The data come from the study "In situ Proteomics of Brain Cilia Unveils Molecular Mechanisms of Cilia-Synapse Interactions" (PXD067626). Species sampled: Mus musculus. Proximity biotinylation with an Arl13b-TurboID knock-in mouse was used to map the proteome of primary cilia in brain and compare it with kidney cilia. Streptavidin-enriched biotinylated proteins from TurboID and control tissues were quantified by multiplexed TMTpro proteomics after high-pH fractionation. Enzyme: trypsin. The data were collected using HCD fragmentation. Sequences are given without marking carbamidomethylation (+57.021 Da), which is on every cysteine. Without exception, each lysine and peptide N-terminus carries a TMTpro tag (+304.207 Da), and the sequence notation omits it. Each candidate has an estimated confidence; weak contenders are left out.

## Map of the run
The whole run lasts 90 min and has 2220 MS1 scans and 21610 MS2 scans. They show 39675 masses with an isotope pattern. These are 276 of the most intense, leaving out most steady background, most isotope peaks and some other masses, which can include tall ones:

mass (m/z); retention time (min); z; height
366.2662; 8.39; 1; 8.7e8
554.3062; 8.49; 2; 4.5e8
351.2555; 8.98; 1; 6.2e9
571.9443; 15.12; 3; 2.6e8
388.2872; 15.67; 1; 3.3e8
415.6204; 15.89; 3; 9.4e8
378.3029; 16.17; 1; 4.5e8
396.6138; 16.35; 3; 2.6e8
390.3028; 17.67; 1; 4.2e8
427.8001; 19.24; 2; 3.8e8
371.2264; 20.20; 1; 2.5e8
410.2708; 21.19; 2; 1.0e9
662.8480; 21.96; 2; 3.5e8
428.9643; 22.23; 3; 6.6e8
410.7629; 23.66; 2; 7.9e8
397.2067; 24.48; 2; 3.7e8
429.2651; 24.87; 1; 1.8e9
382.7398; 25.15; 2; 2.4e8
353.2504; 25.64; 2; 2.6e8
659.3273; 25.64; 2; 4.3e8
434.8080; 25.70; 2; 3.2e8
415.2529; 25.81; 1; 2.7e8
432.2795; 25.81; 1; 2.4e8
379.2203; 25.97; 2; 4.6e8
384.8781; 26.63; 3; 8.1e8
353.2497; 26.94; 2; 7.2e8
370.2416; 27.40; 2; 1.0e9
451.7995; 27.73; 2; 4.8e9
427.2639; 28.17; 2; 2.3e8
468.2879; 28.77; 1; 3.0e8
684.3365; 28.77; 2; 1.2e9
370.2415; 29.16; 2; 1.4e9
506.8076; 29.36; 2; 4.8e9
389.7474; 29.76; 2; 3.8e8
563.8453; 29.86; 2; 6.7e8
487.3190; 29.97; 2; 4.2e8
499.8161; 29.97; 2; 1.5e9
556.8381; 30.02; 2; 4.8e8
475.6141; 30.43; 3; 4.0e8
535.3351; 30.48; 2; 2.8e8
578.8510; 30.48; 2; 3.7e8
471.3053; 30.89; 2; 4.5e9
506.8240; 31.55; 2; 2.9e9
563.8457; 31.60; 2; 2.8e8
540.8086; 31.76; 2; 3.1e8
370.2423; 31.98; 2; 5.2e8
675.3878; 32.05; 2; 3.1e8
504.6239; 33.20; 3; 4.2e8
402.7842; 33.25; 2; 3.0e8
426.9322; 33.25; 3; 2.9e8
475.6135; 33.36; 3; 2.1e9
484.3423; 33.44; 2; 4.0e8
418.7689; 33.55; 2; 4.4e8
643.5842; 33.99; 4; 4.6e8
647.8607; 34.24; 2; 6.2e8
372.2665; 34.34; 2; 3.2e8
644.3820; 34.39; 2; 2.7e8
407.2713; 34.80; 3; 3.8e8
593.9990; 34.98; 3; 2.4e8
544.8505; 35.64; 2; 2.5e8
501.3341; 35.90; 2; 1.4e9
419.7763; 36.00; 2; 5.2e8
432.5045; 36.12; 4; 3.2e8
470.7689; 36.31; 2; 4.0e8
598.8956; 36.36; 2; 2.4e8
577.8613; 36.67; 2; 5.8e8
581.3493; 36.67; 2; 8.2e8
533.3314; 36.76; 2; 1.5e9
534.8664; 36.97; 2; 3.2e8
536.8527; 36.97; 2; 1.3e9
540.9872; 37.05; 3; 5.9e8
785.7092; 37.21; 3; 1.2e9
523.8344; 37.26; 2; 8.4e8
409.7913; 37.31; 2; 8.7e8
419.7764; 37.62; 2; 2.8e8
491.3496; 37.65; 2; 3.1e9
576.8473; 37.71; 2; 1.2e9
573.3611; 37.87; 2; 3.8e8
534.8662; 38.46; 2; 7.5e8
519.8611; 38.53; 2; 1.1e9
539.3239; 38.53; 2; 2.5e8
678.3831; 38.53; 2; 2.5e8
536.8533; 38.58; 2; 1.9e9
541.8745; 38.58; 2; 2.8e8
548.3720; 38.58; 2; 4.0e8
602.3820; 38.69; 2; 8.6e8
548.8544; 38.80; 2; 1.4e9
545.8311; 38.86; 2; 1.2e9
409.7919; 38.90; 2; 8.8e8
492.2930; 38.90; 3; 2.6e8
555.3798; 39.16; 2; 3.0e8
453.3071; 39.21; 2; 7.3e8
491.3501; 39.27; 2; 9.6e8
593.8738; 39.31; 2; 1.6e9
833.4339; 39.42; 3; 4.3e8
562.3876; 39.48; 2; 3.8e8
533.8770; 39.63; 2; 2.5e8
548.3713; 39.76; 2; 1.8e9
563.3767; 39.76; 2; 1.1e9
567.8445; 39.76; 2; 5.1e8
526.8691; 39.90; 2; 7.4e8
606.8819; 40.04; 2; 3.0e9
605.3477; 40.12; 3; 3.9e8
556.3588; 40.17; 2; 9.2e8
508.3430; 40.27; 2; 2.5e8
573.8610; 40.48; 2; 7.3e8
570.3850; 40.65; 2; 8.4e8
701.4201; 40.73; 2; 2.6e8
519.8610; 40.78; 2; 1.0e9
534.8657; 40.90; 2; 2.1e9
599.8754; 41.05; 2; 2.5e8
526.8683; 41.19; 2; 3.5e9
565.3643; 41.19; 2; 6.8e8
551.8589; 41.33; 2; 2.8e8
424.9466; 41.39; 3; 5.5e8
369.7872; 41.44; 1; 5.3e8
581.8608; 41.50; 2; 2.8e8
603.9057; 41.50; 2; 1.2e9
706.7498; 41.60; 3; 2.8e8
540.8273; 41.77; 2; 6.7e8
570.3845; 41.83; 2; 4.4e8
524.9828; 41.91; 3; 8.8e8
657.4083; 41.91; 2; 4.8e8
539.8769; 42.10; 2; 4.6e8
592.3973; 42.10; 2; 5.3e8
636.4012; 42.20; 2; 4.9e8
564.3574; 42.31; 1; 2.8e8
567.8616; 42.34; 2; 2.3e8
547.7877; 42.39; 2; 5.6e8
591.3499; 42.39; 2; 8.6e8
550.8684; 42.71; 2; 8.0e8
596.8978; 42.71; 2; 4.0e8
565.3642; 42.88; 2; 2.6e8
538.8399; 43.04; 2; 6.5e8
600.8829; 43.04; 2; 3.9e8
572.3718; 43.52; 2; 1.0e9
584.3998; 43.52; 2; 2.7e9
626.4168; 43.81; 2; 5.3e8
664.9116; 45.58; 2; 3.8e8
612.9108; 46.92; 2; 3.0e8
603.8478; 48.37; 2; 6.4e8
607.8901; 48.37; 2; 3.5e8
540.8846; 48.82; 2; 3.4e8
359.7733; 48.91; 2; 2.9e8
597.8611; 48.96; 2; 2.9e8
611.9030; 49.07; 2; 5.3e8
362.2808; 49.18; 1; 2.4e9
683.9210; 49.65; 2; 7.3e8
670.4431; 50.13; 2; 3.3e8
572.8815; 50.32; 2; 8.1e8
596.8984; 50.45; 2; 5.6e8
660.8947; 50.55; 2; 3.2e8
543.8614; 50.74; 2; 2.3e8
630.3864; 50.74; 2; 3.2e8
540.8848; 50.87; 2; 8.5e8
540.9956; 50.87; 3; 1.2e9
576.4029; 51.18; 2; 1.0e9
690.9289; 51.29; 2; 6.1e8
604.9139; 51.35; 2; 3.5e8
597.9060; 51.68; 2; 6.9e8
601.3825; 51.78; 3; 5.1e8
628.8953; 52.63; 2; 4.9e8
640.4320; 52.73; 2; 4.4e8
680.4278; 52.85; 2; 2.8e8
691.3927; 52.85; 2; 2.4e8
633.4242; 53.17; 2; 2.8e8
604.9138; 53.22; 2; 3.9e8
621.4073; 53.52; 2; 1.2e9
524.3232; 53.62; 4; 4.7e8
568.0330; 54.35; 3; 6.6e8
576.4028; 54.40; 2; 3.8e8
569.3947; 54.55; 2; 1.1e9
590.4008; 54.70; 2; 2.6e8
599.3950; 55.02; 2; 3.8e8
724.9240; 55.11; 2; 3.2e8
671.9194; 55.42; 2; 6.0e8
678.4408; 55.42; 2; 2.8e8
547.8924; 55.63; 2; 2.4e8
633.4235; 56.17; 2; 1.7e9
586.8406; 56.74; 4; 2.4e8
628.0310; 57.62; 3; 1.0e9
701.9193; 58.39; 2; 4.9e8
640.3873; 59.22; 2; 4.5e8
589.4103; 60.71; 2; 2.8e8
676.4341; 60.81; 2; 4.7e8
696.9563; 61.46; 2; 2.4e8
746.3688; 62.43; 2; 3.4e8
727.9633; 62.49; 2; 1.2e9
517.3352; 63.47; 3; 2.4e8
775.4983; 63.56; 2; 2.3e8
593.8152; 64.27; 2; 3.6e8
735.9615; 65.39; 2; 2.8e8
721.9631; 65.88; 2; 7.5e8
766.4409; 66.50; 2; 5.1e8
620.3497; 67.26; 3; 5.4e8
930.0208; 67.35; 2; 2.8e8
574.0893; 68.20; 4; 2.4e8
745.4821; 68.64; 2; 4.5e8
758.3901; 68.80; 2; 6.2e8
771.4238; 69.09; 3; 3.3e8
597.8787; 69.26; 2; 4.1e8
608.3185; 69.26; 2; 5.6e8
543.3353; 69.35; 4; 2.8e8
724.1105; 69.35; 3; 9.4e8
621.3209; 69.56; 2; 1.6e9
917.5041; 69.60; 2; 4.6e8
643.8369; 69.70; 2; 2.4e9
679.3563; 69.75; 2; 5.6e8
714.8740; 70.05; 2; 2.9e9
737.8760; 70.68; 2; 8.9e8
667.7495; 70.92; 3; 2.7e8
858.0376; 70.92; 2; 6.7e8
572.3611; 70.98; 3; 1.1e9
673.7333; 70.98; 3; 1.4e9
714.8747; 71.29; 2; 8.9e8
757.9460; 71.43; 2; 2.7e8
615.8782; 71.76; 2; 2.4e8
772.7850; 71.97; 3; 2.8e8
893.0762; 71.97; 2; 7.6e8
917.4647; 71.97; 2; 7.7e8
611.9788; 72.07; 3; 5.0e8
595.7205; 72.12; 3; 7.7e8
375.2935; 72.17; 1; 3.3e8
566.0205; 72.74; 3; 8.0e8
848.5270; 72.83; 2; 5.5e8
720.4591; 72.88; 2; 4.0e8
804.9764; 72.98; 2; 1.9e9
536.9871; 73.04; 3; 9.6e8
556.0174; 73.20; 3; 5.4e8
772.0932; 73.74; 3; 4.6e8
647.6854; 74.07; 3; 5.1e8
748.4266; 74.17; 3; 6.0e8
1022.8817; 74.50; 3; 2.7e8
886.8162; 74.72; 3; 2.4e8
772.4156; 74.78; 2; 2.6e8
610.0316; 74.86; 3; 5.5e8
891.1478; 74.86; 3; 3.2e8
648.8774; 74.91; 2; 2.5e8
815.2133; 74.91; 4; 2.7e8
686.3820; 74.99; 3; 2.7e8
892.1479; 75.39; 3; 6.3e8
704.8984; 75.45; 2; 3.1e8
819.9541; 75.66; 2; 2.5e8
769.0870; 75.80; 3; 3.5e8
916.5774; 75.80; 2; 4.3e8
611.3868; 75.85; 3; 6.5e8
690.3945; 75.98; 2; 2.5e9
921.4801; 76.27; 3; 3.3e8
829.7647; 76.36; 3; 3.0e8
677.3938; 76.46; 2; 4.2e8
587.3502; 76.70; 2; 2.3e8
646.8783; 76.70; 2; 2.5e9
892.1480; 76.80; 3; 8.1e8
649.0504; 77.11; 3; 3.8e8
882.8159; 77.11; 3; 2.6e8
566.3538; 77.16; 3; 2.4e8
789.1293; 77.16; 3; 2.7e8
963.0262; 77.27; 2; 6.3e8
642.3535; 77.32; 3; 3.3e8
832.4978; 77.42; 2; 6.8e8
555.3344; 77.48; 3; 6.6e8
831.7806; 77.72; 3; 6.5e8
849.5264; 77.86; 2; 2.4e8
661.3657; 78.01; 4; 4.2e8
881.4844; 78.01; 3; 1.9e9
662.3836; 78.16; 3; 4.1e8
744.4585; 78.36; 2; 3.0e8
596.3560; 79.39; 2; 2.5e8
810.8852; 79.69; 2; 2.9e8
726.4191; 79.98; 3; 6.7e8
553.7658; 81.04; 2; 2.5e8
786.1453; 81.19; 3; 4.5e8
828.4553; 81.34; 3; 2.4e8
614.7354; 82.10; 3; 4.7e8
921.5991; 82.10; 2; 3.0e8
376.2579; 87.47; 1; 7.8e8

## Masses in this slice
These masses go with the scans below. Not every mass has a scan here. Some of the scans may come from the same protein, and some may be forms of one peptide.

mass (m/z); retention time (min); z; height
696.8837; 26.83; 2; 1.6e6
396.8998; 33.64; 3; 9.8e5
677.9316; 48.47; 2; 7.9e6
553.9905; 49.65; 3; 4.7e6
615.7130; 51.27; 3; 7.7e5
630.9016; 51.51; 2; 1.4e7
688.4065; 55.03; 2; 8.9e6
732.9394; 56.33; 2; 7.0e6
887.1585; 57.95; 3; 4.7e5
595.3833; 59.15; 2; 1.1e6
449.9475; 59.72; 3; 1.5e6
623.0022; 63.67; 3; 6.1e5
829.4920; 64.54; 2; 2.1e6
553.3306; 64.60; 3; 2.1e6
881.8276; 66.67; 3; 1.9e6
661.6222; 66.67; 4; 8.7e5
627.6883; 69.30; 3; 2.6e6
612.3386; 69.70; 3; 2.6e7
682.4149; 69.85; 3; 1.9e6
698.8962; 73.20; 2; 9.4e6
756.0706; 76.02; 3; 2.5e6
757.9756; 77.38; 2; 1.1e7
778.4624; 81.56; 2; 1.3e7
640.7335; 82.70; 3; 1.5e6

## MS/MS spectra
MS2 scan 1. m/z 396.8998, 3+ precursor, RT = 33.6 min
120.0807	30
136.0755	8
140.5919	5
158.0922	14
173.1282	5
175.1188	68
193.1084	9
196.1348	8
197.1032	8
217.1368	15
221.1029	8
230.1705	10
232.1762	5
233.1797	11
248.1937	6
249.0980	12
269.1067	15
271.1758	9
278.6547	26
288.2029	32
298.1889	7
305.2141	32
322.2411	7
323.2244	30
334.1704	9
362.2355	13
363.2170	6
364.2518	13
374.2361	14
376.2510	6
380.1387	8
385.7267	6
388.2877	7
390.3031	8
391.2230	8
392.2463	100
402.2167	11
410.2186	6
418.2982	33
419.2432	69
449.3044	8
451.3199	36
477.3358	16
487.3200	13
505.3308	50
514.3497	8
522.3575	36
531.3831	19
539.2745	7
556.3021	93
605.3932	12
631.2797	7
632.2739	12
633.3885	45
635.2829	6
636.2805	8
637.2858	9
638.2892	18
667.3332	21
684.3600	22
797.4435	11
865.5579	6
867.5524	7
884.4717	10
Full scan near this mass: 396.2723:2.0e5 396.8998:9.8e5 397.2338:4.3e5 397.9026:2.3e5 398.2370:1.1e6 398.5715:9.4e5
Marked peaks:
y1 +R	175.1188
y2 +L	288.2029
y3 +M	419.2432
y4 +H	556.3021
y4²⁺	278.6547
y5 +Q	684.3600
y6 +L	797.4435
b1 +S	392.2463
b2 +L	505.3308
b3 +Q	633.3885
b4²⁺ +H	385.7267
y1-NH3	158.0922
y2-NH3	271.1758
y3-NH3	402.2167
y4-NH3	539.2745
y5-NH3	667.3332
y5-NH3²⁺	334.1704
b2-H2O	487.3200
a1	364.2518
a2	477.3358
a3	605.3932
precursor-NH3³⁺	391.2230
HM internal	269.1067
tag ion	305.2141
Best candidate: SLQHMLR
Confidence: near certain, 99%
Lower-ranked matches: none in contention
Protein: RIKEN cDNA 5031439G07 gene (5031439G07Rik, B1APX2)

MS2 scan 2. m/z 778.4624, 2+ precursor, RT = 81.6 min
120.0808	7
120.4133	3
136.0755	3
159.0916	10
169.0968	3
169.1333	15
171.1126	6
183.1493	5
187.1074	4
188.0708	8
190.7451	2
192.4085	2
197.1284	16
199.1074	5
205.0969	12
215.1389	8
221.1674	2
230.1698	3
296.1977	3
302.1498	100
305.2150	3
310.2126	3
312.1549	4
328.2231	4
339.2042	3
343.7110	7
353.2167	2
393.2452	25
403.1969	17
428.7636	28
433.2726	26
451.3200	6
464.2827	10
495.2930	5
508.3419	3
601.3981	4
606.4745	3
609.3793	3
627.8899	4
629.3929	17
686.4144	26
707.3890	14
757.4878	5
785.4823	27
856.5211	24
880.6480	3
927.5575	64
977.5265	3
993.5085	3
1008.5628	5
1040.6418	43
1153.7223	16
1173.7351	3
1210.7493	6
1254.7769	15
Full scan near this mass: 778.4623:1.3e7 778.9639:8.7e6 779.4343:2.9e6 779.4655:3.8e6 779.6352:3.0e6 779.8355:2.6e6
Marked peaks:
y1 +W	205.0969
y2 +P	302.1498
y3 +T	403.1969
b1 +Q	433.2726
b3 +PV	629.3929
b4 +G	686.4144
b5 +V	785.4823
b6 +A	856.5211
b7 +A	927.5575
b8 +I	1040.6418
b9 +I	1153.7223
b10 +T	1254.7769
a3	601.3981
a5	757.4878
PV-CO internal	169.1333
VA internal	171.1126
PV internal	197.1284
TP internal	199.1074
IT internal	215.1389
IIT-H2O internal	310.2126
IIT internal	328.2231
PVGV internal	353.2167
PVGVAA internal	495.2930
imm(W)	159.0916
tag ion	305.2150
Best candidate: QPVGVAAIITPW
Confidence: near certain, 99%
Lower-ranked matches: none in contention
Protein: Succinate-semialdehyde dehydrogenase, mitochondrial (Aldh5a1, Q8BWF0)

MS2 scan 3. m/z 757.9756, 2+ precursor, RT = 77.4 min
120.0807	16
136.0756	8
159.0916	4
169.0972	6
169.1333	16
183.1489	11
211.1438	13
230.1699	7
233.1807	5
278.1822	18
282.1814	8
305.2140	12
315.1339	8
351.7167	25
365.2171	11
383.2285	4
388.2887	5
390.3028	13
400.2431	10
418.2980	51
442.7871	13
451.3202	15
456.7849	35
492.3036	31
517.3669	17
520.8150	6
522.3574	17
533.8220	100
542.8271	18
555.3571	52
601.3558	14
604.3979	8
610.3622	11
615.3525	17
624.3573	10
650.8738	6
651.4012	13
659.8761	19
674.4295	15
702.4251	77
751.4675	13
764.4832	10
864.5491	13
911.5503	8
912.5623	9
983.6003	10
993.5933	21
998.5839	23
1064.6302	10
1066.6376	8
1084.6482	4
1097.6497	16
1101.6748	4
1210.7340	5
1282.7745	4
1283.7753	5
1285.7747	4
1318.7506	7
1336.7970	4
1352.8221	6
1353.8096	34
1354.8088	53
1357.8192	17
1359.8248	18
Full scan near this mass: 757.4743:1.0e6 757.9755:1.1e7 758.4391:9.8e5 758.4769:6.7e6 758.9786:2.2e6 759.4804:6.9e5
Marked peaks:
y1 +K	451.3202
y2 +A	522.3574
y3 +E	651.4012
y4 +L	764.4832
y5 +F	911.5503
y6 +S	998.5839
y7 +V	1097.6497
b1 +L	418.2980
b2 +V	517.3669
b3 +S	604.3979
b4 +F	751.4675
b5 +L	864.5491
b6 +E	993.5933
b7 +A	1064.6302
a1	390.3028
imm(F)	120.0807
tag ion	305.2140
Best candidate: LVSFLEAK
Confidence: near certain, 99%
Lower-ranked matches: none in contention
Protein: Huntingtin (Htt, P42859)

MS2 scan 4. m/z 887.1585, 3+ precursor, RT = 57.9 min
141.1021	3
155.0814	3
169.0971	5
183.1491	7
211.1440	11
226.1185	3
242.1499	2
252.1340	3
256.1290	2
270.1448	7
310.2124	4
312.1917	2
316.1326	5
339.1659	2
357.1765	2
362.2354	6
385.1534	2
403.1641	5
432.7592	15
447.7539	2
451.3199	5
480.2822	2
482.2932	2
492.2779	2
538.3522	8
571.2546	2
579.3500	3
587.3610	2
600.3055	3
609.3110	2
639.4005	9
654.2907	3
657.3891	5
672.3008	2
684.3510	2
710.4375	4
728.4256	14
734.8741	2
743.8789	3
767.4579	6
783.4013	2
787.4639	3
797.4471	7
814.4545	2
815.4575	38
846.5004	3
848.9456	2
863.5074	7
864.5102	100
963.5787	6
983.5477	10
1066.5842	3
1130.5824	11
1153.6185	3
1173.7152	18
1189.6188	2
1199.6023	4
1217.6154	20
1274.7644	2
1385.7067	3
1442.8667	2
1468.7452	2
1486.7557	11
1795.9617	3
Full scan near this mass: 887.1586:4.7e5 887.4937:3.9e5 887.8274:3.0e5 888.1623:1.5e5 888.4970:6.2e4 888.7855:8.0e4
Marked peaks:
y1 +K	451.3199
y2 +S	538.3522
y3 +T	639.4005
y4 +A	710.4375
y5 +G	767.4579
y6 +P	864.5102
y6²⁺	432.7592
y7 +V	963.5787
y7²⁺	482.2932
y9 +PL	1173.7152
y9²⁺	587.3610
y10 +T	1274.7644
b1 +G	362.2354
b4 +PPT	657.3891
b5 +A	728.4256
b6 +S	815.4575
b8 +PA	983.5477
b9 +M[Oxidation]	1130.5824
b10 +S	1217.6154
b12 +PA	1385.7067
b13 +T	1486.7557
b16 +PLV	1795.9617
y6-H2O	846.5004
b6-H2O	797.4471
b9-CH4SO	1066.5842
b10-CH4SO	1153.6185
b10-H2O	1199.6023
b13-H2O	1468.7452
a6	787.4639
a10	1189.6188
PA-CO internal	141.1021
PG internal	155.0814
PA internal	169.0971
PL-CO internal	183.1491
PL internal	211.1440
PGA internal	226.1185
PTA-H2O internal	252.1340
ASP internal	256.1290
PTA internal	270.1448
PLV internal	310.2124
TPL internal	312.1917
PAM[Oxidation] internal	316.1326
PTAS internal	357.1765
SPAM[Oxidation] internal	403.1641
PATPL internal	480.2822
PAM[Oxidation]SPA internal	571.2546
PATPLV internal	579.3500
Best candidate: GPPTASPAM[Oxidation]SPATPLVPGATSK
Confidence: near certain, 99%
Lower-ranked matches: none in contention
Protein: AMP deaminase 3 (Ampd3, O08739)

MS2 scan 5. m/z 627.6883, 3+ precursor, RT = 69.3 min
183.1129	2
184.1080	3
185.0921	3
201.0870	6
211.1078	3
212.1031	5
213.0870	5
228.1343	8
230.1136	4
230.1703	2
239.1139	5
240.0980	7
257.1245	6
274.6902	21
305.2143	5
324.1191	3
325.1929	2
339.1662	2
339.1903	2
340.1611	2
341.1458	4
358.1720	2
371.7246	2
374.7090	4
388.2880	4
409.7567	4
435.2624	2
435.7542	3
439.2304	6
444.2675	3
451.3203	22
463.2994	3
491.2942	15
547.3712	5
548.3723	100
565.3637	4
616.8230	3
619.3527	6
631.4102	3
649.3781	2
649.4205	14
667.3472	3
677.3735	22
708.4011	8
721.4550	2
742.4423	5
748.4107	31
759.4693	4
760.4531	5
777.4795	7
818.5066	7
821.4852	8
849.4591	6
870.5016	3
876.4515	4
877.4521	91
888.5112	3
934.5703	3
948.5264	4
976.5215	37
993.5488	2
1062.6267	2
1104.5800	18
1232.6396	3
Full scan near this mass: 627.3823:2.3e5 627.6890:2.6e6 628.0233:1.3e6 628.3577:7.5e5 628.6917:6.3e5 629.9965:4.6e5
Marked peaks:
y1 +K	451.3203
y2 +P	548.3723
y2²⁺	274.6902
y3 +T	649.4205
y4 +Q	777.4795
b1 +W	491.2942
b2 +W	677.3735
b3 +A	748.4107
b4 +E	877.4521
b5 +V	976.5215
b6 +Q	1104.5800
b7 +Q	1232.6396
y3-H2O	631.4102
y4-H2O	759.4693
y4-NH3	760.4531
y5-NH3	888.5112
y5-H2O²⁺	444.2675
a1	463.2994
a2	649.3781
a4	849.4591
a5	948.5264
AE internal	201.0870
QT-H2O internal	212.1031
VQ internal	228.1343
QT internal	230.1136
QQ internal	257.1245
QQT-H2O internal	340.1611
QQT internal	358.1720
tag ion	305.2143
Best candidate: WWAEVQQTPK
Confidence: near certain, 99%
Lower-ranked matches: none in contention
Protein: Huntingtin (Htt, P42859)

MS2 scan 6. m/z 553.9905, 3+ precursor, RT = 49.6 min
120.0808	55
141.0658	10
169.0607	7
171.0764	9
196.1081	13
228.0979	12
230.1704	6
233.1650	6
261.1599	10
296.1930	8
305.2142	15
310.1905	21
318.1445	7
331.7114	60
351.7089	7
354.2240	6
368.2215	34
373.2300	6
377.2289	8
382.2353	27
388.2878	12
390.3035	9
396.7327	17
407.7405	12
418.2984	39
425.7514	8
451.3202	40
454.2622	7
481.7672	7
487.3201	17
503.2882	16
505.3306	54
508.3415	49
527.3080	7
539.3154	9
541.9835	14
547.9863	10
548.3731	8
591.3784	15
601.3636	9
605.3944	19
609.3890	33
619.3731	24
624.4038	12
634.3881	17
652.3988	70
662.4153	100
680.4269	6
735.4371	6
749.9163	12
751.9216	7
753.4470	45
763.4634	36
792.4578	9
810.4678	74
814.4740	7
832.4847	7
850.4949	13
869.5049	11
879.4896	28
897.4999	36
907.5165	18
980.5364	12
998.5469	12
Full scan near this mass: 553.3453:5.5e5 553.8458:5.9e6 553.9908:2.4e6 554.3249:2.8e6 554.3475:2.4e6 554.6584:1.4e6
Marked peaks:
y1 +K	451.3202
y2 +G	508.3415
y3 +T[Dehydrated]	591.3784
y3²⁺	296.1930
y4 +A	662.4153
y4²⁺	331.7114
y5 +T	763.4634
y5²⁺	382.2353
y6 +S	850.4949
y6²⁺	425.7514
y7 +G	907.5165
y7²⁺	454.2622
b1 +I	418.2984
b2 +S	505.3306
b3 +F	652.3988
b4 +T	753.4470
b5 +G	810.4678
b6 +S	897.4999
b7 +T	998.5469
y5-H2O²⁺	373.2300
y6-H2O	832.4847
b2-H2O	487.3201
b3-H2O	634.3881
b4-H2O	735.4371
b5-H2O	792.4578
b6-H2O	879.4896
b7-H2O	980.5364
a1	390.3035
a3	624.4038
a6	869.5049
precursor-H2O³⁺	547.9863
T[Dehydrated]G internal	141.0658
imm(F)	120.0808
tag ion	305.2142
Best candidate: ISFTGSTAT[Dehydrated]GK
Confidence: likely, 80%
Lower-ranked matches: ISFTGST[Dehydrated]ATGK [long shot, 10%]
These differ only in where the modification sits.
Protein: Succinate-semialdehyde dehydrogenase, mitochondrial (Aldh5a1, Q8BWF0)

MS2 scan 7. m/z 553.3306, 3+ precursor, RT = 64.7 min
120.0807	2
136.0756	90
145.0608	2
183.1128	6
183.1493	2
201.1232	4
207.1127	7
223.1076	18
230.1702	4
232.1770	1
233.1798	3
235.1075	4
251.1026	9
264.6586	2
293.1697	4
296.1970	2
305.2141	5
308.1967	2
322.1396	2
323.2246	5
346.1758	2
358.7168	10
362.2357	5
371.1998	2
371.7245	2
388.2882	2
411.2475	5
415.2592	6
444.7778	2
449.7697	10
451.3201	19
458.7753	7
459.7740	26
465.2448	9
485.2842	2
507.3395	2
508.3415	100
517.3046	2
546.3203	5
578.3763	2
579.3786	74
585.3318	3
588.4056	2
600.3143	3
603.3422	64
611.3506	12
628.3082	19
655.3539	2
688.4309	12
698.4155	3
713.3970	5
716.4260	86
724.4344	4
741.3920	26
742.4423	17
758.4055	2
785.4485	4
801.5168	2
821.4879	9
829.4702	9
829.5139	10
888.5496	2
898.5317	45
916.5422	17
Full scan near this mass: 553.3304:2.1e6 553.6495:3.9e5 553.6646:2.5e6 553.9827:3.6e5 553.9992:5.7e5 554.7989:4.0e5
Marked peaks:
y1 +K	451.3201
y2 +G	508.3415
y3 +A	579.3786
y4 +Y	742.4423
y4²⁺	371.7245
y5 +S	829.4702
b1 +G	362.2357
b3 +PS	546.3203
b4 +G	603.3422
b5 +L	716.4260
b6 +L	829.5139
b7 +S	916.5422
y4-H2O	724.4344
b4-H2O	585.3318
b5-H2O	698.4155
b7-H2O	898.5317
a5	688.4309
a6	801.5168
a7	888.5496
SG internal	145.0608
LS-H2O internal	183.1128
LS internal	201.1232
YA-CO internal	207.1127
SY-CO internal	223.1076
YA internal	235.1075
SY internal	251.1026
SYA internal	322.1396
imm(Y)	136.0756
tag ion	305.2141
Best candidate: GPSGLLSYAGK
Confidence: near certain, 99%
Lower-ranked matches: none in contention
Protein: NADH-cytochrome b5 reductase 1 (Cyb5r1, Q9DB73)

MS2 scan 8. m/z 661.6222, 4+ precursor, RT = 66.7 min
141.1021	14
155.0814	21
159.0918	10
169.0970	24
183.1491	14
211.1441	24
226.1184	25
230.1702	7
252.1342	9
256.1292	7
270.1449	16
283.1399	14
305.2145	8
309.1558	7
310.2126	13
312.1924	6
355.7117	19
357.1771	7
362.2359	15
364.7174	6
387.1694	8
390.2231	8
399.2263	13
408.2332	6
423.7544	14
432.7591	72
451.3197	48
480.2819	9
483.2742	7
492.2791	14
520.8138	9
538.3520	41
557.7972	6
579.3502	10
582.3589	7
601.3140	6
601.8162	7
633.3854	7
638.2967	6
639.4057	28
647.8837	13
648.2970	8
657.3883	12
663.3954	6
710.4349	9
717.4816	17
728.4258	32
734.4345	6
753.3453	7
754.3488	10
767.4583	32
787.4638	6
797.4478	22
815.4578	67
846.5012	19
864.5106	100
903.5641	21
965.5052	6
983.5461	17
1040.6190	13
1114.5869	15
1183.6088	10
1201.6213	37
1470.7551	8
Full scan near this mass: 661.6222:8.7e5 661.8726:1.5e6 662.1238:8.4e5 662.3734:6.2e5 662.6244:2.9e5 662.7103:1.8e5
Compared with scan 4, the neutral mass is about 15.99 Da lighter. Shared peaks include that scan's b8, y1, y2, y3, y4, y5, y6 and y6²⁺. Shifted by that mass: that scan's b9 to 1114.5869, b10 to 1201.6213, b13 to 1470.7551.
Marked peaks:
y1 +K	451.3197
y2 +S	538.3520
y3 +T	639.4057
y4 +A	710.4349
y5 +G	767.4583
y6 +P	864.5106
y6²⁺	432.7591
b1 +G	362.2359
b4 +PPT	657.3883
b5 +A	728.4258
b6 +S	815.4578
b8 +PA	983.5461
b9 +M	1114.5869
b10 +S	1201.6213
b13 +PAT	1470.7551
y6-H2O	846.5012
y6-H2O²⁺	423.7544
b6-H2O	797.4478
b10-H2O	1183.6088
a6	787.4638
PA-CO internal	141.1021
PG internal	155.0814
PA internal	169.0970
PL-CO internal	183.1491
PL internal	211.1441
PGA internal	226.1184
PTA-H2O internal	252.1342
ASP internal	256.1292
PTA internal	270.1449
PLV internal	310.2126
TPL internal	312.1924
PTAS internal	357.1771
SPAM internal	387.1694
PATPL internal	480.2819
PATPLV internal	579.3502
tag ion	305.2145
Best candidate: GPPTASPAMSPATPLVPGATSK
Confidence: near certain, 99%
Lower-ranked matches: none in contention
Protein: AMP deaminase 3 (Ampd3, O08739)

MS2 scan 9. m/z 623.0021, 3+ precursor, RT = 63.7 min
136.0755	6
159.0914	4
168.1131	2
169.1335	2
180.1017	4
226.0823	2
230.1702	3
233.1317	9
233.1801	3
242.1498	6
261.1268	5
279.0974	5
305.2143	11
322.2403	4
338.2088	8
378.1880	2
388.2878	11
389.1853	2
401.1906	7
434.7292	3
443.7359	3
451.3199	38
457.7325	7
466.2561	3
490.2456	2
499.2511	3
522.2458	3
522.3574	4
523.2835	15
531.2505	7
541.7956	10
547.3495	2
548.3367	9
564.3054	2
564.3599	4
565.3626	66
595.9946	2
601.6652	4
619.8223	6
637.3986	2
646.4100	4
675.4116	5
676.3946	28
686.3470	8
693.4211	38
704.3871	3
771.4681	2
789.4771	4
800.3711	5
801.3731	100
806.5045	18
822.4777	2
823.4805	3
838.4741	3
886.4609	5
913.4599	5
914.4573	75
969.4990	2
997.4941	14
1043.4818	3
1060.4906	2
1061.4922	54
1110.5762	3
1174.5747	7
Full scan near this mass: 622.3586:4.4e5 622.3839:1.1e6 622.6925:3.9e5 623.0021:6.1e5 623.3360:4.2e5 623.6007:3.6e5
Marked peaks:
y1 +K	451.3199
y2 +N	565.3626
y3 +Q	693.4211
y4 +I	806.5045
b1 +W[Dioxidation]	523.2835
b2 +Y	686.3470
b3 +D	801.3731
b4 +L	914.4573
b5 +M[Oxidation]	1061.4922
b6 +I	1174.5747
y2-H2O	547.3495
y2-NH3	548.3367
y3-H2O	675.4116
y3-NH3	676.3946
y4-NH3	789.4771
b5-CH4SO	997.4941
b5-H2O	1043.4818
b6-CH4SO	1110.5762
a4	886.4609
precursor-CH4SO³⁺	601.6652
LM[Oxidation]-CO internal	233.1317
IQ internal	242.1498
LM[Oxidation] internal	261.1268
YD internal	279.0974
M[Oxidation]IQ internal	389.1853
imm(Y)	136.0755
imm(W)	159.0914
tag ion	305.2143
Best candidate: W[Dioxidation]YDLM[Oxidation]IQNK
Confidence: very likely, 90%
Lower-ranked matches: none in contention
Protein: Succinate-semialdehyde dehydrogenase, mitochondrial (Aldh5a1, Q8BWF0)

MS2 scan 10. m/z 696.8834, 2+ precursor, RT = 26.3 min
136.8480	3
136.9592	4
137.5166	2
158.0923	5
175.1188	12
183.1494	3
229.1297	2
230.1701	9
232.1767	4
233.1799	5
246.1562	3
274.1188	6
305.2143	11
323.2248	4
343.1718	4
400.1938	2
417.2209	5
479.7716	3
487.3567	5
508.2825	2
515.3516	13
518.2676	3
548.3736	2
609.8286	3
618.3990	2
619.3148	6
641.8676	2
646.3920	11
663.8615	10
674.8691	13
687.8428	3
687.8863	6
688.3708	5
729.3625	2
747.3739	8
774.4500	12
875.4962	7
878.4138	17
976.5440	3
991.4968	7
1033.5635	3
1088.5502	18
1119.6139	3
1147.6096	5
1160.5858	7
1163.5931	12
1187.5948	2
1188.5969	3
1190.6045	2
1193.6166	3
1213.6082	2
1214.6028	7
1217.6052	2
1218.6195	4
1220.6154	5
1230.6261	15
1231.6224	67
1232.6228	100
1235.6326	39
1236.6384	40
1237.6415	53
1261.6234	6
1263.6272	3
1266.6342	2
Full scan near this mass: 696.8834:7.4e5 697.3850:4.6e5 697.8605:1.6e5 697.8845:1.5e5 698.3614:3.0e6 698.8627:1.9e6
Marked peaks:
y1 +R	175.1188
y2 +A	246.1562
y4 +GN	417.2209
y5 +T	518.2676
y6 +T	619.3148
y7 +Q	747.3739
y8 +M	878.4138
y9 +I	991.4968
b2 +PI	515.3516
b3 +M	646.3920
b4 +Q	774.4500
b5 +T	875.4962
b6 +T	976.5440
b7 +G	1033.5635
b8 +N	1147.6096
y1-NH3	158.0923
y2-NH3	229.1297
y3-NH3	343.1718
y4-NH3	400.1938
y7-H2O	729.3625
a2	487.3567
a3	618.3990
a8	1119.6139
precursor-NH3²⁺	688.3708
tag ion	305.2143
Best candidate: PIMQTTGNAR
Confidence: near certain, 99%
Lower-ranked matches: none in contention
Protein: Neutral cholesterol ester hydrolase 1 (Nceh1, Q8BLF1)

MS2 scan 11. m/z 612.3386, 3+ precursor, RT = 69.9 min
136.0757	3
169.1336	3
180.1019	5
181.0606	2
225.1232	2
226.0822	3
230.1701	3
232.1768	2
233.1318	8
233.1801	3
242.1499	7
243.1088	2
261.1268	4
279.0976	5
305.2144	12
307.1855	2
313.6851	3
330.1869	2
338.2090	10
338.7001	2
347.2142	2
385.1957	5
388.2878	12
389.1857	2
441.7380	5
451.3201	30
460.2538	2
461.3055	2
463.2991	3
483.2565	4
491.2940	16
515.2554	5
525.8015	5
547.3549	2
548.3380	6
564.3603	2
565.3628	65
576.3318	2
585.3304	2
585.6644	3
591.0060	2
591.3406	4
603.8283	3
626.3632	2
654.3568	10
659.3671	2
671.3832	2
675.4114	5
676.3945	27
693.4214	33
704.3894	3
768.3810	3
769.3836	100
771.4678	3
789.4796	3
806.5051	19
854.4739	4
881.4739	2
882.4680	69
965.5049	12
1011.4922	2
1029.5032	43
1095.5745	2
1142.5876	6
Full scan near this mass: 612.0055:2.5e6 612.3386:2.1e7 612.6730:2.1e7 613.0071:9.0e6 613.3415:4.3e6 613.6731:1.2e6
Against scan 9, this peptide measures about 31.99 Da lighter. Shared peaks include that scan's y1, y2, y3 and y4. Moved by the same mass: scan 9's b1 to 491.2940, b2 to 654.3568, b3 to 769.3836, b4 to 882.4680, b5 to 1029.5032.
Marked peaks:
y1 +K	451.3201
y2 +N	565.3628
y3 +Q	693.4214
y3²⁺	347.2142
y4 +I	806.5051
b1 +W	491.2940
b2 +Y	654.3568
b3 +D	769.3836
b4 +L	882.4680
b5 +M[Oxidation]	1029.5032
b6 +I	1142.5876
y2-H2O	547.3549
y2-NH3	548.3380
y3-H2O	675.4114
y3-NH3	676.3945
y3-NH3²⁺	338.7001
y4-NH3	789.4796
b5-CH4SO	965.5049
b5-H2O	1011.4922
a1	463.2991
a2	626.3632
a4	854.4739
precursor-CH4SO³⁺	591.0060
LM[Oxidation]-CO internal	233.1318
IQ internal	242.1499
QN internal	243.1088
LM[Oxidation] internal	261.1268
YD internal	279.0976
M[Oxidation]IQ internal	389.1857
imm(Y)	136.0757
tag ion	305.2144
precursor-CH4SO³⁺ isotope	591.3406
Best candidate: WYDLM[Oxidation]IQNK
Confidence: near certain, 99%
Lower-ranked matches: none in contention
Protein: Succinate-semialdehyde dehydrogenase, mitochondrial (Aldh5a1, Q8BWF0)

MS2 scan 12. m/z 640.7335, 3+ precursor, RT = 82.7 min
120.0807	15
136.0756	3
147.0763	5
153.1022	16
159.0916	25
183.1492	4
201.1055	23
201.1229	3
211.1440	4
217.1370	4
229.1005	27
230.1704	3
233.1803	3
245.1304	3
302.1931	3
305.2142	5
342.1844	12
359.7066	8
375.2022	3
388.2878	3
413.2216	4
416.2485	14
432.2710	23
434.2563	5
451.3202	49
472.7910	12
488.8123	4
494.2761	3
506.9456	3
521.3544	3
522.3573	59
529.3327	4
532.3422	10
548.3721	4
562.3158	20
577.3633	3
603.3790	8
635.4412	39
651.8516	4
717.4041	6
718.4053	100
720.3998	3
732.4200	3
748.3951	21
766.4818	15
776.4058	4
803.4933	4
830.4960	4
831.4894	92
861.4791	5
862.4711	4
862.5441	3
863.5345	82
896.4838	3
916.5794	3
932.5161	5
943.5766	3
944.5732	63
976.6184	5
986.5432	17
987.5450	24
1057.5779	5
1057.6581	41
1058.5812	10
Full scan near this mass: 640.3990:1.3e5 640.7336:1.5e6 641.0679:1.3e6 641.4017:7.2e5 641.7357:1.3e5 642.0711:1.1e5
Marked peaks:
y1 +K	451.3202
y2 +A	522.3573
y3 +L	635.4412
y4 +M	766.4818
y5 +P	863.5345
y5²⁺	432.2710
y6 +L	976.6184
y6²⁺	488.8123
b2 +QV	532.3422
b3 +A	603.3790
b4 +D	718.4053
b5 +I	831.4894
b6 +I	944.5732
b7 +L	1057.6581
a5	803.4933
a6	916.5794
LP-CO internal	183.1492
PM-CO internal	201.1055
LP internal	211.1440
ML-CO internal	217.1370
PM internal	229.1005
ML internal	245.1304
LPM internal	342.1844
PMLA internal	413.2216
tag ion	305.2142
Best candidate: QVADIILPMLAK
Confidence: near certain, 99%
Lower-ranked matches: none in contention
Protein: Huntingtin (Htt, P42859)

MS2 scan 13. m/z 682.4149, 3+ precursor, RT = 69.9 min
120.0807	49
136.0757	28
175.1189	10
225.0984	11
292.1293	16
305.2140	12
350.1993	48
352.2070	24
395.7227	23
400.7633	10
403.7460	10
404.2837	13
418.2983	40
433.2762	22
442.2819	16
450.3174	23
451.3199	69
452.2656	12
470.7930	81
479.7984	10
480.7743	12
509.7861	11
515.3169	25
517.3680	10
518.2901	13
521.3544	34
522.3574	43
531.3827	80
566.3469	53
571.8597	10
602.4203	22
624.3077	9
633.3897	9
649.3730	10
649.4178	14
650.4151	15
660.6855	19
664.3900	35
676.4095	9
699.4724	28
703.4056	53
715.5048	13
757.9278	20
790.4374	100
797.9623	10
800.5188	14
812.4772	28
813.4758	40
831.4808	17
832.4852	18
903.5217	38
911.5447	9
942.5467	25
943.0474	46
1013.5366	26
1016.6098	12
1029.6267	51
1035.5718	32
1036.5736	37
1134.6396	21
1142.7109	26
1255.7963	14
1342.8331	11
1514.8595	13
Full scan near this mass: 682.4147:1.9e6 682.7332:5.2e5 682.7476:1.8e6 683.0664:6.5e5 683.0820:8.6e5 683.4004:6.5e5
Marked peaks:
y1 +K	451.3199
y2 +D	566.3469
y3 +H	703.4056
y3²⁺	352.2070
y4 +S	790.4374
y4²⁺	395.7227
y5 +I	903.5217
y5²⁺	452.2656
y6 +L	1016.6098
y12	1514.8595
y12²⁺	757.9278
b1 +L	418.2983
b2 +L	531.3827
b4 +PA	699.4724
b5 +T	800.5188
b8 +TGA	1029.6267
b9 +L	1142.7109
b10 +I	1255.7963
b11 +S	1342.8331
b13²⁺ +HD	797.9623
precursor-H2O³⁺	676.4095
SH internal	225.0984
tag ion	305.2140
Best candidate: LLPATTGALISHDK
Confidence: near certain, 99%
Lower-ranked matches: none in contention
Protein: Huntingtin (Htt, P42859)

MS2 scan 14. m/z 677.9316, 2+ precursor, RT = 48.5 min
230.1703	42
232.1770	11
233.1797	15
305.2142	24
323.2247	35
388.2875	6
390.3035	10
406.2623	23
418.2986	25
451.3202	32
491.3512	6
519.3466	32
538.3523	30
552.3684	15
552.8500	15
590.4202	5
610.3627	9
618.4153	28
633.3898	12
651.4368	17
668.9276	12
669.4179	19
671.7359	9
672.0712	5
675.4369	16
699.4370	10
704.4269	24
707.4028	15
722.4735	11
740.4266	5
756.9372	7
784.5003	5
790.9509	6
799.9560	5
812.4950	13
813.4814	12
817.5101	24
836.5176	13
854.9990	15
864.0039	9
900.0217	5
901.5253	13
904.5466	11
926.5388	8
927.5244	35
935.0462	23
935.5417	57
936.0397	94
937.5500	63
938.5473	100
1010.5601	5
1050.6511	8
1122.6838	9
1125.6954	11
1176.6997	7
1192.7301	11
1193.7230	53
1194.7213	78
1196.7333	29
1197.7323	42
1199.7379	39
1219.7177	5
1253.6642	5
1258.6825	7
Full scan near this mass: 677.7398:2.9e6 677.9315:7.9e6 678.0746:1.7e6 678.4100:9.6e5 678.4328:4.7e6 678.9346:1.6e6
Marked peaks:
y1 +K	451.3202
y2 +S	538.3523
y3 +L	651.4368
y4 +A	722.4735
y5 +N	836.5176
b1 +L	418.2986
b2 +T	519.3466
b3 +N	633.3898
b4 +A	704.4269
b5 +L	817.5101
b6 +S	904.5466
a1	390.3035
a2	491.3512
precursor-H2O²⁺	668.9276
precursor-NH3²⁺	669.4179
tag ion	305.2142
Best candidate: LTNALSK
Confidence: near certain, 99%
Lower-ranked matches: none in contention
Protein: Dystrobrevin alpha (Dtna, Q9D2N4)

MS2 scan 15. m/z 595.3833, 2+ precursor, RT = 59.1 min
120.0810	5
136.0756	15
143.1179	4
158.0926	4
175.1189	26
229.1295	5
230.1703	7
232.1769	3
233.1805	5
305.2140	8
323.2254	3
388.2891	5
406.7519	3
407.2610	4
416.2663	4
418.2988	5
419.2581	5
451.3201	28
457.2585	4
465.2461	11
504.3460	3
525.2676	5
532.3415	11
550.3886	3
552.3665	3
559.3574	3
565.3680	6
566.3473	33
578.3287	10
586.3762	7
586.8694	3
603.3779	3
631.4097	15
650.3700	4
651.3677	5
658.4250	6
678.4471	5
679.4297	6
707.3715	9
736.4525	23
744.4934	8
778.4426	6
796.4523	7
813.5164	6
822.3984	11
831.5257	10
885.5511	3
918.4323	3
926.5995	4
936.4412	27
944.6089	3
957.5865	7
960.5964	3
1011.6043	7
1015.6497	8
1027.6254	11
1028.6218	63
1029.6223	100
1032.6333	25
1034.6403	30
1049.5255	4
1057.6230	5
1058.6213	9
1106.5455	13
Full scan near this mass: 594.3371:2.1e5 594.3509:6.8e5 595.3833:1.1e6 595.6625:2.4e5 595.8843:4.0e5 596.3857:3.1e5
Marked peaks:
y1 +R	175.1189
y5	559.3574
y6 +V	658.4250
b1 +N	419.2581
b2 +I	532.3415
b3 +V	631.4097
b4 +I	744.4934
b5 +S	831.5257
b6 +L	944.6089
b7 +A	1015.6497
y1-NH3	158.0926
y2-NH3	229.1295
b5-H2O	813.5164
b6-H2O	926.5995
a2	504.3460
precursor-H2O²⁺	586.3762
precursor-NH3²⁺	586.8694
tag ion	305.2140
Best candidate: NIVISLAR
Confidence: near certain, 99%
Lower-ranked matches: none in contention
Protein: Huntingtin (Htt, P42859)

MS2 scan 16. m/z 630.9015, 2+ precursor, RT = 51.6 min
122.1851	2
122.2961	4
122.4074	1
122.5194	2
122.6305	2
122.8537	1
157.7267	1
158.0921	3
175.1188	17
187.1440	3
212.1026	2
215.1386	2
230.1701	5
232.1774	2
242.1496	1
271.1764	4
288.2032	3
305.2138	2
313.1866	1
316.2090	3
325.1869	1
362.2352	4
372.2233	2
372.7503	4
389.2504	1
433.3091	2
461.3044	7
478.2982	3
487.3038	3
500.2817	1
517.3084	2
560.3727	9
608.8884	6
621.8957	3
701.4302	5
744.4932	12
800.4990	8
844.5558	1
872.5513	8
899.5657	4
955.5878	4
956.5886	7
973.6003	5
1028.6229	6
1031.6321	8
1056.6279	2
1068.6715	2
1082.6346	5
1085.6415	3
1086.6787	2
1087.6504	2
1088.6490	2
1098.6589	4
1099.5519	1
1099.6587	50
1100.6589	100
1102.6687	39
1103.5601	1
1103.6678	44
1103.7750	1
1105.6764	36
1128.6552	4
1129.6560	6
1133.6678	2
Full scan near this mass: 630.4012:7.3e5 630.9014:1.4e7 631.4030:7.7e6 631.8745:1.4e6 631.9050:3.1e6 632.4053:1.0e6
Marked peaks:
y1 +R	175.1188
y2 +L	288.2032
y3 +T	389.2504
y4 +Q	517.3084
y6 +AL	701.4302
y7 +V	800.4990
y8 +V	899.5657
b1 +G	362.2352
b2 +V	461.3044
b3 +V	560.3727
b5 +AL	744.4932
b6 +Q	872.5513
b7 +T	973.6003
b8 +L	1086.6787
y1-NH3	158.0921
y2-NH3	271.1764
y3-NH3	372.2233
y4-NH3	500.2817
b7-H2O	955.5878
b8-H2O	1068.6715
a2	433.3091
a6	844.5558
precursor-H2O²⁺	621.8957
ALQ internal	313.1866
tag ion	305.2138
Best candidate: GVVALQTLR
Confidence: near certain, 99%
Lower-ranked matches: none in contention
Protein: Calcium-independent phospholipase A2-gamma (Pnpla8, Q8K1N1)

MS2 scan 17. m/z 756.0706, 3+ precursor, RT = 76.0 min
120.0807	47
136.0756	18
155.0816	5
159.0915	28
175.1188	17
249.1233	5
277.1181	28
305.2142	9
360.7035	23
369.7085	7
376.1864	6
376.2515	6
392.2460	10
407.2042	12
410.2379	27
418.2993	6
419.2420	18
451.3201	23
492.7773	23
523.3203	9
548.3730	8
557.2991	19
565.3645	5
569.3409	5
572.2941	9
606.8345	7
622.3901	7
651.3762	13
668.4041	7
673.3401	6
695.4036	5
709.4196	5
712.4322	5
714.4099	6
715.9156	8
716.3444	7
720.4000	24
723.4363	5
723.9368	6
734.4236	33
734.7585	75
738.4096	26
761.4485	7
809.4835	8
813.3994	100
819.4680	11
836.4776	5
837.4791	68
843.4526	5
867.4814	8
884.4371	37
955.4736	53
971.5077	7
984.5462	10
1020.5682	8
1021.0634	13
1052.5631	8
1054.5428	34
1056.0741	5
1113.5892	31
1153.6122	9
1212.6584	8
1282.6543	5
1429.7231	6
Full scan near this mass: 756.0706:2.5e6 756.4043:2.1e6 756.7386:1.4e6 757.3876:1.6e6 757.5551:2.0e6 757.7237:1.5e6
Marked peaks:
y1 +R	175.1188
y4 +PYH	572.2941
y6 +GS	716.3444
y7 +P	813.3994
y7²⁺	407.2042
y8 +A	884.4371
y9 +A	955.4736
y10 +V	1054.5428
y11 +V	1153.6122
y12 +E	1282.6543
y13 +F	1429.7231
b1 +A	376.2515
b2 +F	523.3203
b3 +Q	651.3762
b4 +S	738.4096
b5 +V	837.4791
b6 +F	984.5462
b7 +E	1113.5892
b8 +V	1212.6584
b4-H2O	720.4000
b5-H2O	819.4680
a5	809.4835
PG internal	155.0816
FE-CO internal	249.1233
FE internal	277.1181
VFE internal	376.1864
imm(F)	120.0807
imm(Y)	136.0756
tag ion	305.2142
Best candidate: AFQSVFEVVAAPGSPYHR
Confidence: near certain, 99%
Lower-ranked matches: none in contention
Protein: Huntingtin (Htt, P42859)

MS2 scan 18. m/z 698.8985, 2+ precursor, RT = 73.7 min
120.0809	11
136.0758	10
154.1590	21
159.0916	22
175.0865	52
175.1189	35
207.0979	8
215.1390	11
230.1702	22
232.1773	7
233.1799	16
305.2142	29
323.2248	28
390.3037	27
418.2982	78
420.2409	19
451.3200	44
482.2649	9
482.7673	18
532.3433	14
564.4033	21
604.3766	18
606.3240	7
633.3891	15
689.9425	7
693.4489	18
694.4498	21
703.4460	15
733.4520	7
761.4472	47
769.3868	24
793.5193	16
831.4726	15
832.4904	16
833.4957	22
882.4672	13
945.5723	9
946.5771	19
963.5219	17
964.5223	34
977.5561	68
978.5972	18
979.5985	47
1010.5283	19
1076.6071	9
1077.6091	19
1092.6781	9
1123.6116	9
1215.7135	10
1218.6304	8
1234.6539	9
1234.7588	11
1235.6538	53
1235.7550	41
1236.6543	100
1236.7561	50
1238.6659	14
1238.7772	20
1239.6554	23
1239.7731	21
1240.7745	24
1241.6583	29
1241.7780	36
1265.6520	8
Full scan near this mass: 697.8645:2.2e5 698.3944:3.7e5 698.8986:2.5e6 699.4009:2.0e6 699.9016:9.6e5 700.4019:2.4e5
Marked peaks:
y1 +R	175.1189
y7	977.5561
b1 +D	420.2409
b2 +W	606.3240
b3 +Y	769.3868
b4 +L	882.4672
b5 +Q	1010.5283
b6 +L	1123.6116
imm(Y)	136.0758
imm(W)	159.0916
tag ion	305.2142
Best candidate: DWYLQLVR
Confidence: near certain, 99%
Lower-ranked matches: none in contention
Protein: Huntingtin (Htt, P42859)

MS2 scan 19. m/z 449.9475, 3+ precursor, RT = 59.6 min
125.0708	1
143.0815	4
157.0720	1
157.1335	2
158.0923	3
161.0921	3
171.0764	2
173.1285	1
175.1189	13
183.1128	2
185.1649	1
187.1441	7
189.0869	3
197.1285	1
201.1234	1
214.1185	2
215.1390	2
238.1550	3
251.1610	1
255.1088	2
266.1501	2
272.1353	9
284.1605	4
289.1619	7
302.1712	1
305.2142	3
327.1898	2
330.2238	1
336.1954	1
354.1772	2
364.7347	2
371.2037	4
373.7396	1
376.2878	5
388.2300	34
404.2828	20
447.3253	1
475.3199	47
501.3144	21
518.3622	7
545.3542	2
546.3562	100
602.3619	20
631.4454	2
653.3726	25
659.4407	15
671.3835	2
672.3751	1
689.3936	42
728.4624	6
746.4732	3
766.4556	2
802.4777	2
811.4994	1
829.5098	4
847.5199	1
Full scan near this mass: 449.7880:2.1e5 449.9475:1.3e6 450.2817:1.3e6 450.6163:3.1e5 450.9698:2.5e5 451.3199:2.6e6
Marked peaks:
y1 +R	175.1189
y2 +N	289.1619
y3 +V	388.2300
y4 +I	501.3144
y4²⁺	251.1610
y5 +T	602.3619
y6 +S	689.3936
y7 +I	802.4777
b1 +V	404.2828
b2 +A	475.3199
b3 +A	546.3562
b4 +I	659.4407
b5 +S	746.4732
b6 +T	847.5199
y1-NH3	158.0923
y2-NH3	272.1353
y3-NH3	371.2037
y6-H2O	671.3835
y6-H2O²⁺	336.1954
b5-H2O	728.4624
b6-H2O	829.5098
a1	376.2878
a2	447.3253
a3	518.3622
a4	631.4454
AA internal	143.0815
ST-CO internal	161.0921
ST-H2O internal	171.0764
IS-CO internal	173.1285
IS-H2O internal	183.1128
TI-CO internal	187.1441
ST internal	189.0869
TI-H2O internal	197.1285
IS internal	201.1234
VN internal	214.1185
TI internal	215.1390
IST-H2O internal	284.1605
IST internal	302.1712
tag ion	305.2142
Best candidate: VAAISTIVNR
Confidence: near certain, 99%
Lower-ranked matches: none in contention
Protein: Calcium-independent phospholipase A2-gamma (Pnpla8, Q8K1N1)

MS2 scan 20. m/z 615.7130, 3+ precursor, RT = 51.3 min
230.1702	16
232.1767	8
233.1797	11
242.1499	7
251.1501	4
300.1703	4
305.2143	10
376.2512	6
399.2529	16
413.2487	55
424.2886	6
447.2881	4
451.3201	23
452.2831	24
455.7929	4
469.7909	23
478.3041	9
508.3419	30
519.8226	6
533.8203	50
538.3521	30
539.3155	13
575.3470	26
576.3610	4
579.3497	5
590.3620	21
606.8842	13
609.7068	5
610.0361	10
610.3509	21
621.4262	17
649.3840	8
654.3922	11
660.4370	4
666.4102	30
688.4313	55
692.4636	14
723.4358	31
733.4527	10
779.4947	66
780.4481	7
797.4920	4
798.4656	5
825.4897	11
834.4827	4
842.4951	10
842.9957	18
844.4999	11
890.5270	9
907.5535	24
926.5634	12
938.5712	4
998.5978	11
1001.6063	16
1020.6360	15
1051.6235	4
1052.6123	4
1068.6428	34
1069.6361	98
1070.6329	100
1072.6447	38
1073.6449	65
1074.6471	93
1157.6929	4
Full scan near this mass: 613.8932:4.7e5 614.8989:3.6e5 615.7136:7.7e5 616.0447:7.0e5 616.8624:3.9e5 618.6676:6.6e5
Marked peaks:
y1 +K	451.3201
y2 +S	538.3521
y3 +Q	666.4102
y4 +L	779.4947
y5 +Q	907.5535
y6 +L	1020.6360
y7 +H	1157.6929
y7²⁺	579.3497
b1 +A	376.2512
b2 +A	447.2881
b3 +Q	575.3470
b4 +L	688.4313
b5 +H	825.4897
b5²⁺	413.2487
b6 +L	938.5712
b6²⁺	469.7909
b7²⁺ +Q	533.8203
b8²⁺ +L	590.3620
b9²⁺ +Q	654.3922
y3-NH3	649.3840
y5-NH3	890.5270
a4	660.4370
a5	797.4920
precursor-H2O³⁺	609.7068
precursor-NH3³⁺	610.0361
tag ion	305.2143
Best candidate: AAQLHLQLQSK
Confidence: near certain, 99%
Lower-ranked matches: none in contention
Protein: Alpha-soluble NSF attachment protein (Napa, Q9DB05)

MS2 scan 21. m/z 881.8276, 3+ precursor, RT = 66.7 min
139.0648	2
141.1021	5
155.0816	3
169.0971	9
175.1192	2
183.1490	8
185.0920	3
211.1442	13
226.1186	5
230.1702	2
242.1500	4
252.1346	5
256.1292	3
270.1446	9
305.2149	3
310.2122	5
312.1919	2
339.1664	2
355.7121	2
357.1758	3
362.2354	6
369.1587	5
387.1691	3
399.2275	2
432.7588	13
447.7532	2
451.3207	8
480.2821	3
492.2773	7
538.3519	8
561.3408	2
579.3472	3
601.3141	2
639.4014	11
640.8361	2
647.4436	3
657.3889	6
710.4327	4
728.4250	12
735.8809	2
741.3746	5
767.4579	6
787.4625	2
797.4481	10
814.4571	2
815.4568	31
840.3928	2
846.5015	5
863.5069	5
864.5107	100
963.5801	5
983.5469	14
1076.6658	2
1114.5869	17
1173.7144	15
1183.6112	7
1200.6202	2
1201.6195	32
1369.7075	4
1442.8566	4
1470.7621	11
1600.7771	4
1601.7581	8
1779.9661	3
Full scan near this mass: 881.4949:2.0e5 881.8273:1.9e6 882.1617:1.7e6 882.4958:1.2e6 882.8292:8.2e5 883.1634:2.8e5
The same neutral mass as scan 8, at another charge and at about the same time. Recurring here: scan 8's b13, y1, y2, y3, y4, y5, y6 and y6²⁺.
Marked peaks:
y1 +K	451.3207
y2 +S	538.3519
y3 +T	639.4014
y4 +A	710.4327
y5 +G	767.4579
y6 +P	864.5107
y6²⁺	432.7588
y7 +V	963.5801
y8 +L	1076.6658
y9 +P	1173.7144
y12 +PAT	1442.8566
b1 +G	362.2354
b4 +PPT	657.3889
b5 +A	728.4250
b6 +S	815.4568
b8 +PA	983.5469
b9 +M	1114.5869
b10 +S	1201.6195
b12 +PA	1369.7075
b13 +T	1470.7621
b16 +PLV	1779.9661
y6-H2O	846.5015
b6-H2O	797.4481
b10-H2O	1183.6112
a6	787.4625
PA-CO internal	141.1021
PG internal	155.0816
PA internal	169.0971
PL-CO internal	183.1490
SP internal	185.0920
PL internal	211.1442
PGA internal	226.1186
PTA-H2O internal	252.1346
ASP internal	256.1292
PTA internal	270.1446
PLV internal	310.2122
TPL internal	312.1919
PTAS internal	357.1758
SPAM internal	387.1691
PATPL internal	480.2821
PATPLV internal	579.3472
tag ion	305.2149
Best candidate: GPPTASPAMSPATPLVPGATSK
Confidence: near certain, 99%
Lower-ranked matches: none in contention
Protein: AMP deaminase 3 (Ampd3, O08739)

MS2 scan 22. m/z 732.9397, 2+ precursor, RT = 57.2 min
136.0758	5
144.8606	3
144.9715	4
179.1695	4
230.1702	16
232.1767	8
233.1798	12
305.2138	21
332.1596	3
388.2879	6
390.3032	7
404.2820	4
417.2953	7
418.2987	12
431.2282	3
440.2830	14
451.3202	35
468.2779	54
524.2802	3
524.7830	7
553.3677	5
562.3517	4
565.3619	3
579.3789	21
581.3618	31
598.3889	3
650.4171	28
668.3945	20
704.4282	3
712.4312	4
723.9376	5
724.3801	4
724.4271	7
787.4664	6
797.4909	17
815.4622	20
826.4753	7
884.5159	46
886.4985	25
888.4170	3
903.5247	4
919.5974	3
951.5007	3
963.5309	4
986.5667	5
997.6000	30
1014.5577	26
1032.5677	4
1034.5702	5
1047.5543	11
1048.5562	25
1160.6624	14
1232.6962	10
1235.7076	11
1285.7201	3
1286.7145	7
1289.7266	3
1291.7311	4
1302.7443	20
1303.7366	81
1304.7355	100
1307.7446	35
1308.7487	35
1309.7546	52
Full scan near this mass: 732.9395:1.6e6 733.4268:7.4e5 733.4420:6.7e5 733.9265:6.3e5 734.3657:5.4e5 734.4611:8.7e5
Marked peaks:
y1 +K	451.3202
y2 +Q	579.3789
y3 +A	650.4171
y4 +F	797.4909
y5 +S	884.5159
y6 +I	997.6000
b1 +Y	468.2779
b2 +I	581.3618
b3 +S	668.3945
b4 +F	815.4622
b5 +A	886.4985
b6 +Q	1014.5577
y2-NH3	562.3517
a1	440.2830
a2	553.3677
a4	787.4664
a6	986.5667
precursor-H2O²⁺	723.9376
precursor-NH3²⁺	724.4271
imm(Y)	136.0758
tag ion	305.2138
Best candidate: YISFAQK
Confidence: near certain, 99%
Lower-ranked matches: none in contention
Protein: Mitogen-activated protein kinase kinase kinase 4 (Map3k4, O08648)

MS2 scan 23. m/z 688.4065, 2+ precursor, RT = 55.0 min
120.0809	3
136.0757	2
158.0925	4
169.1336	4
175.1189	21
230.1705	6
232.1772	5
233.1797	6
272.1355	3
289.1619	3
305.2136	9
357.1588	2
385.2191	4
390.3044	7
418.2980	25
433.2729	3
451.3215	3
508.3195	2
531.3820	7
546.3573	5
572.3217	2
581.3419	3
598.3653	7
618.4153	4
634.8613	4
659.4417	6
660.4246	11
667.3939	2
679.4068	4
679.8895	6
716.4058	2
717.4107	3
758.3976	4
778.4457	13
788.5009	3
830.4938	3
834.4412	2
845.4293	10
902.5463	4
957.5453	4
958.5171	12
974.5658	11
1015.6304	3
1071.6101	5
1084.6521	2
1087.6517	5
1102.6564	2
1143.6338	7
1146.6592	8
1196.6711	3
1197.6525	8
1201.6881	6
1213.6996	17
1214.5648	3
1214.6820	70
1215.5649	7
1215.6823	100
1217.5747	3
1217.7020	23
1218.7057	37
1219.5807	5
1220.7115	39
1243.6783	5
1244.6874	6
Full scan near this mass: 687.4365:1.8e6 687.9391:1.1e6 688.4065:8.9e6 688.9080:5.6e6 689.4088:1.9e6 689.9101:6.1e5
Marked peaks:
y1 +R	175.1189
y2 +N	289.1619
y5 +PVI	598.3653
y6 +C	758.3976
y7 +S	845.4293
y8 +L	958.5171
b1 +L	418.2980
b2 +L	531.3820
b3 +S	618.4153
b4 +C	778.4457
b6 +PV	974.5658
b7 +I	1087.6517
b8 +N	1201.6881
y1-NH3	158.0925
y2-NH3	272.1355
y3-NH3	385.2191
y5-NH3	581.3419
a1	390.3044
precursor-H2O²⁺	679.4068
precursor-NH3²⁺	679.8895
CPV internal	357.1588
tag ion	305.2136
Best candidate: LLSCPVINR
Confidence: near certain, 99%
Lower-ranked matches: none in contention
Protein: Huntingtin (Htt, P42859)

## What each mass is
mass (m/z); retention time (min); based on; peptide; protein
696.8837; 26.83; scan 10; PIMQTTGNAR; Nceh1
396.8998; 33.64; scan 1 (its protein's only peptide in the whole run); SLQHMLR; RIKEN cDNA 5031439G07 gene (B1APX2) (rests on one peptide)
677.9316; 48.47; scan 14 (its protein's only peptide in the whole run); LTNALSK; Dtna (rests on one peptide)
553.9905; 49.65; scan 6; ISFTGSTAT[Dehydrated]GK (site uncertain); Aldh5a1
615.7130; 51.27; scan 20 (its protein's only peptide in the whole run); AAQLHLQLQSK; Napa (rests on one peptide)
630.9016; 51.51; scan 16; GVVALQTLR; Pnpla8
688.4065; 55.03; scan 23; LLSCPVINR; Htt
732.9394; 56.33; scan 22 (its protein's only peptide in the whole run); YISFAQK; Map3k4 (rests on one peptide)
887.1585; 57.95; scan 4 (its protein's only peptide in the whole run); GPPTASPAM[Oxidation]SPATPLVPGATSK; Ampd3 (rests on one peptide)
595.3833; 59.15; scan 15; NIVISLAR; Htt
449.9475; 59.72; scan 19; VAAISTIVNR; Pnpla8
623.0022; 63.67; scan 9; W[Dioxidation]YDLM[Oxidation]IQNK; Aldh5a1
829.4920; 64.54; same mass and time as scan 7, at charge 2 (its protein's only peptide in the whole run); GPSGLLSYAGK; Cyb5r1 (rests on one peptide)
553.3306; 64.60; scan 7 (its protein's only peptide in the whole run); GPSGLLSYAGK; Cyb5r1 (rests on one peptide)
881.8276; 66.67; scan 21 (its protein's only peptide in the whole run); GPPTASPAMSPATPLVPGATSK; Ampd3 (rests on one peptide)
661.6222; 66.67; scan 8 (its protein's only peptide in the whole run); GPPTASPAMSPATPLVPGATSK; Ampd3 (rests on one peptide)
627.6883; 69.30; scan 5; WWAEVQQTPK; Htt
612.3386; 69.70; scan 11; WYDLM[Oxidation]IQNK; Aldh5a1
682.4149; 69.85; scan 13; LLPATTGALISHDK; Htt
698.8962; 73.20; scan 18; DWYLQLVR; Htt
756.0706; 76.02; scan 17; AFQSVFEVVAAPGSPYHR; Htt
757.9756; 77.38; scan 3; LVSFLEAK; Htt
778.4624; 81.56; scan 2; QPVGVAAIITPW; Aldh5a1
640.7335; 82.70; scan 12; QVADIILPMLAK; Htt

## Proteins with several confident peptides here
- Scans 2, 6, 9 and 11: 3 peptides of Succinate-semialdehyde dehydrogenase, mitochondrial (Aldh5a1, Q8BWF0). These scans cover residues 115-123, 181-192 and 268-278 of its 523 residues.
- Scans 3, 5, 12, 13, 15, 17, 18 and 23: 8 peptides of Huntingtin (Htt, P42859). These scans cover residues 859-866, 1589-1600, 1685-1693, 1829-1838, 2077-2084, 2371-2378, 2560-2573 and 3088-3105 of its 3119 residues.
- Scans 16 and 19: 2 peptides of Calcium-independent phospholipase A2-gamma (Pnpla8, Q8K1N1). These scans cover residues 448-456 and 556-565 of its 776 residues.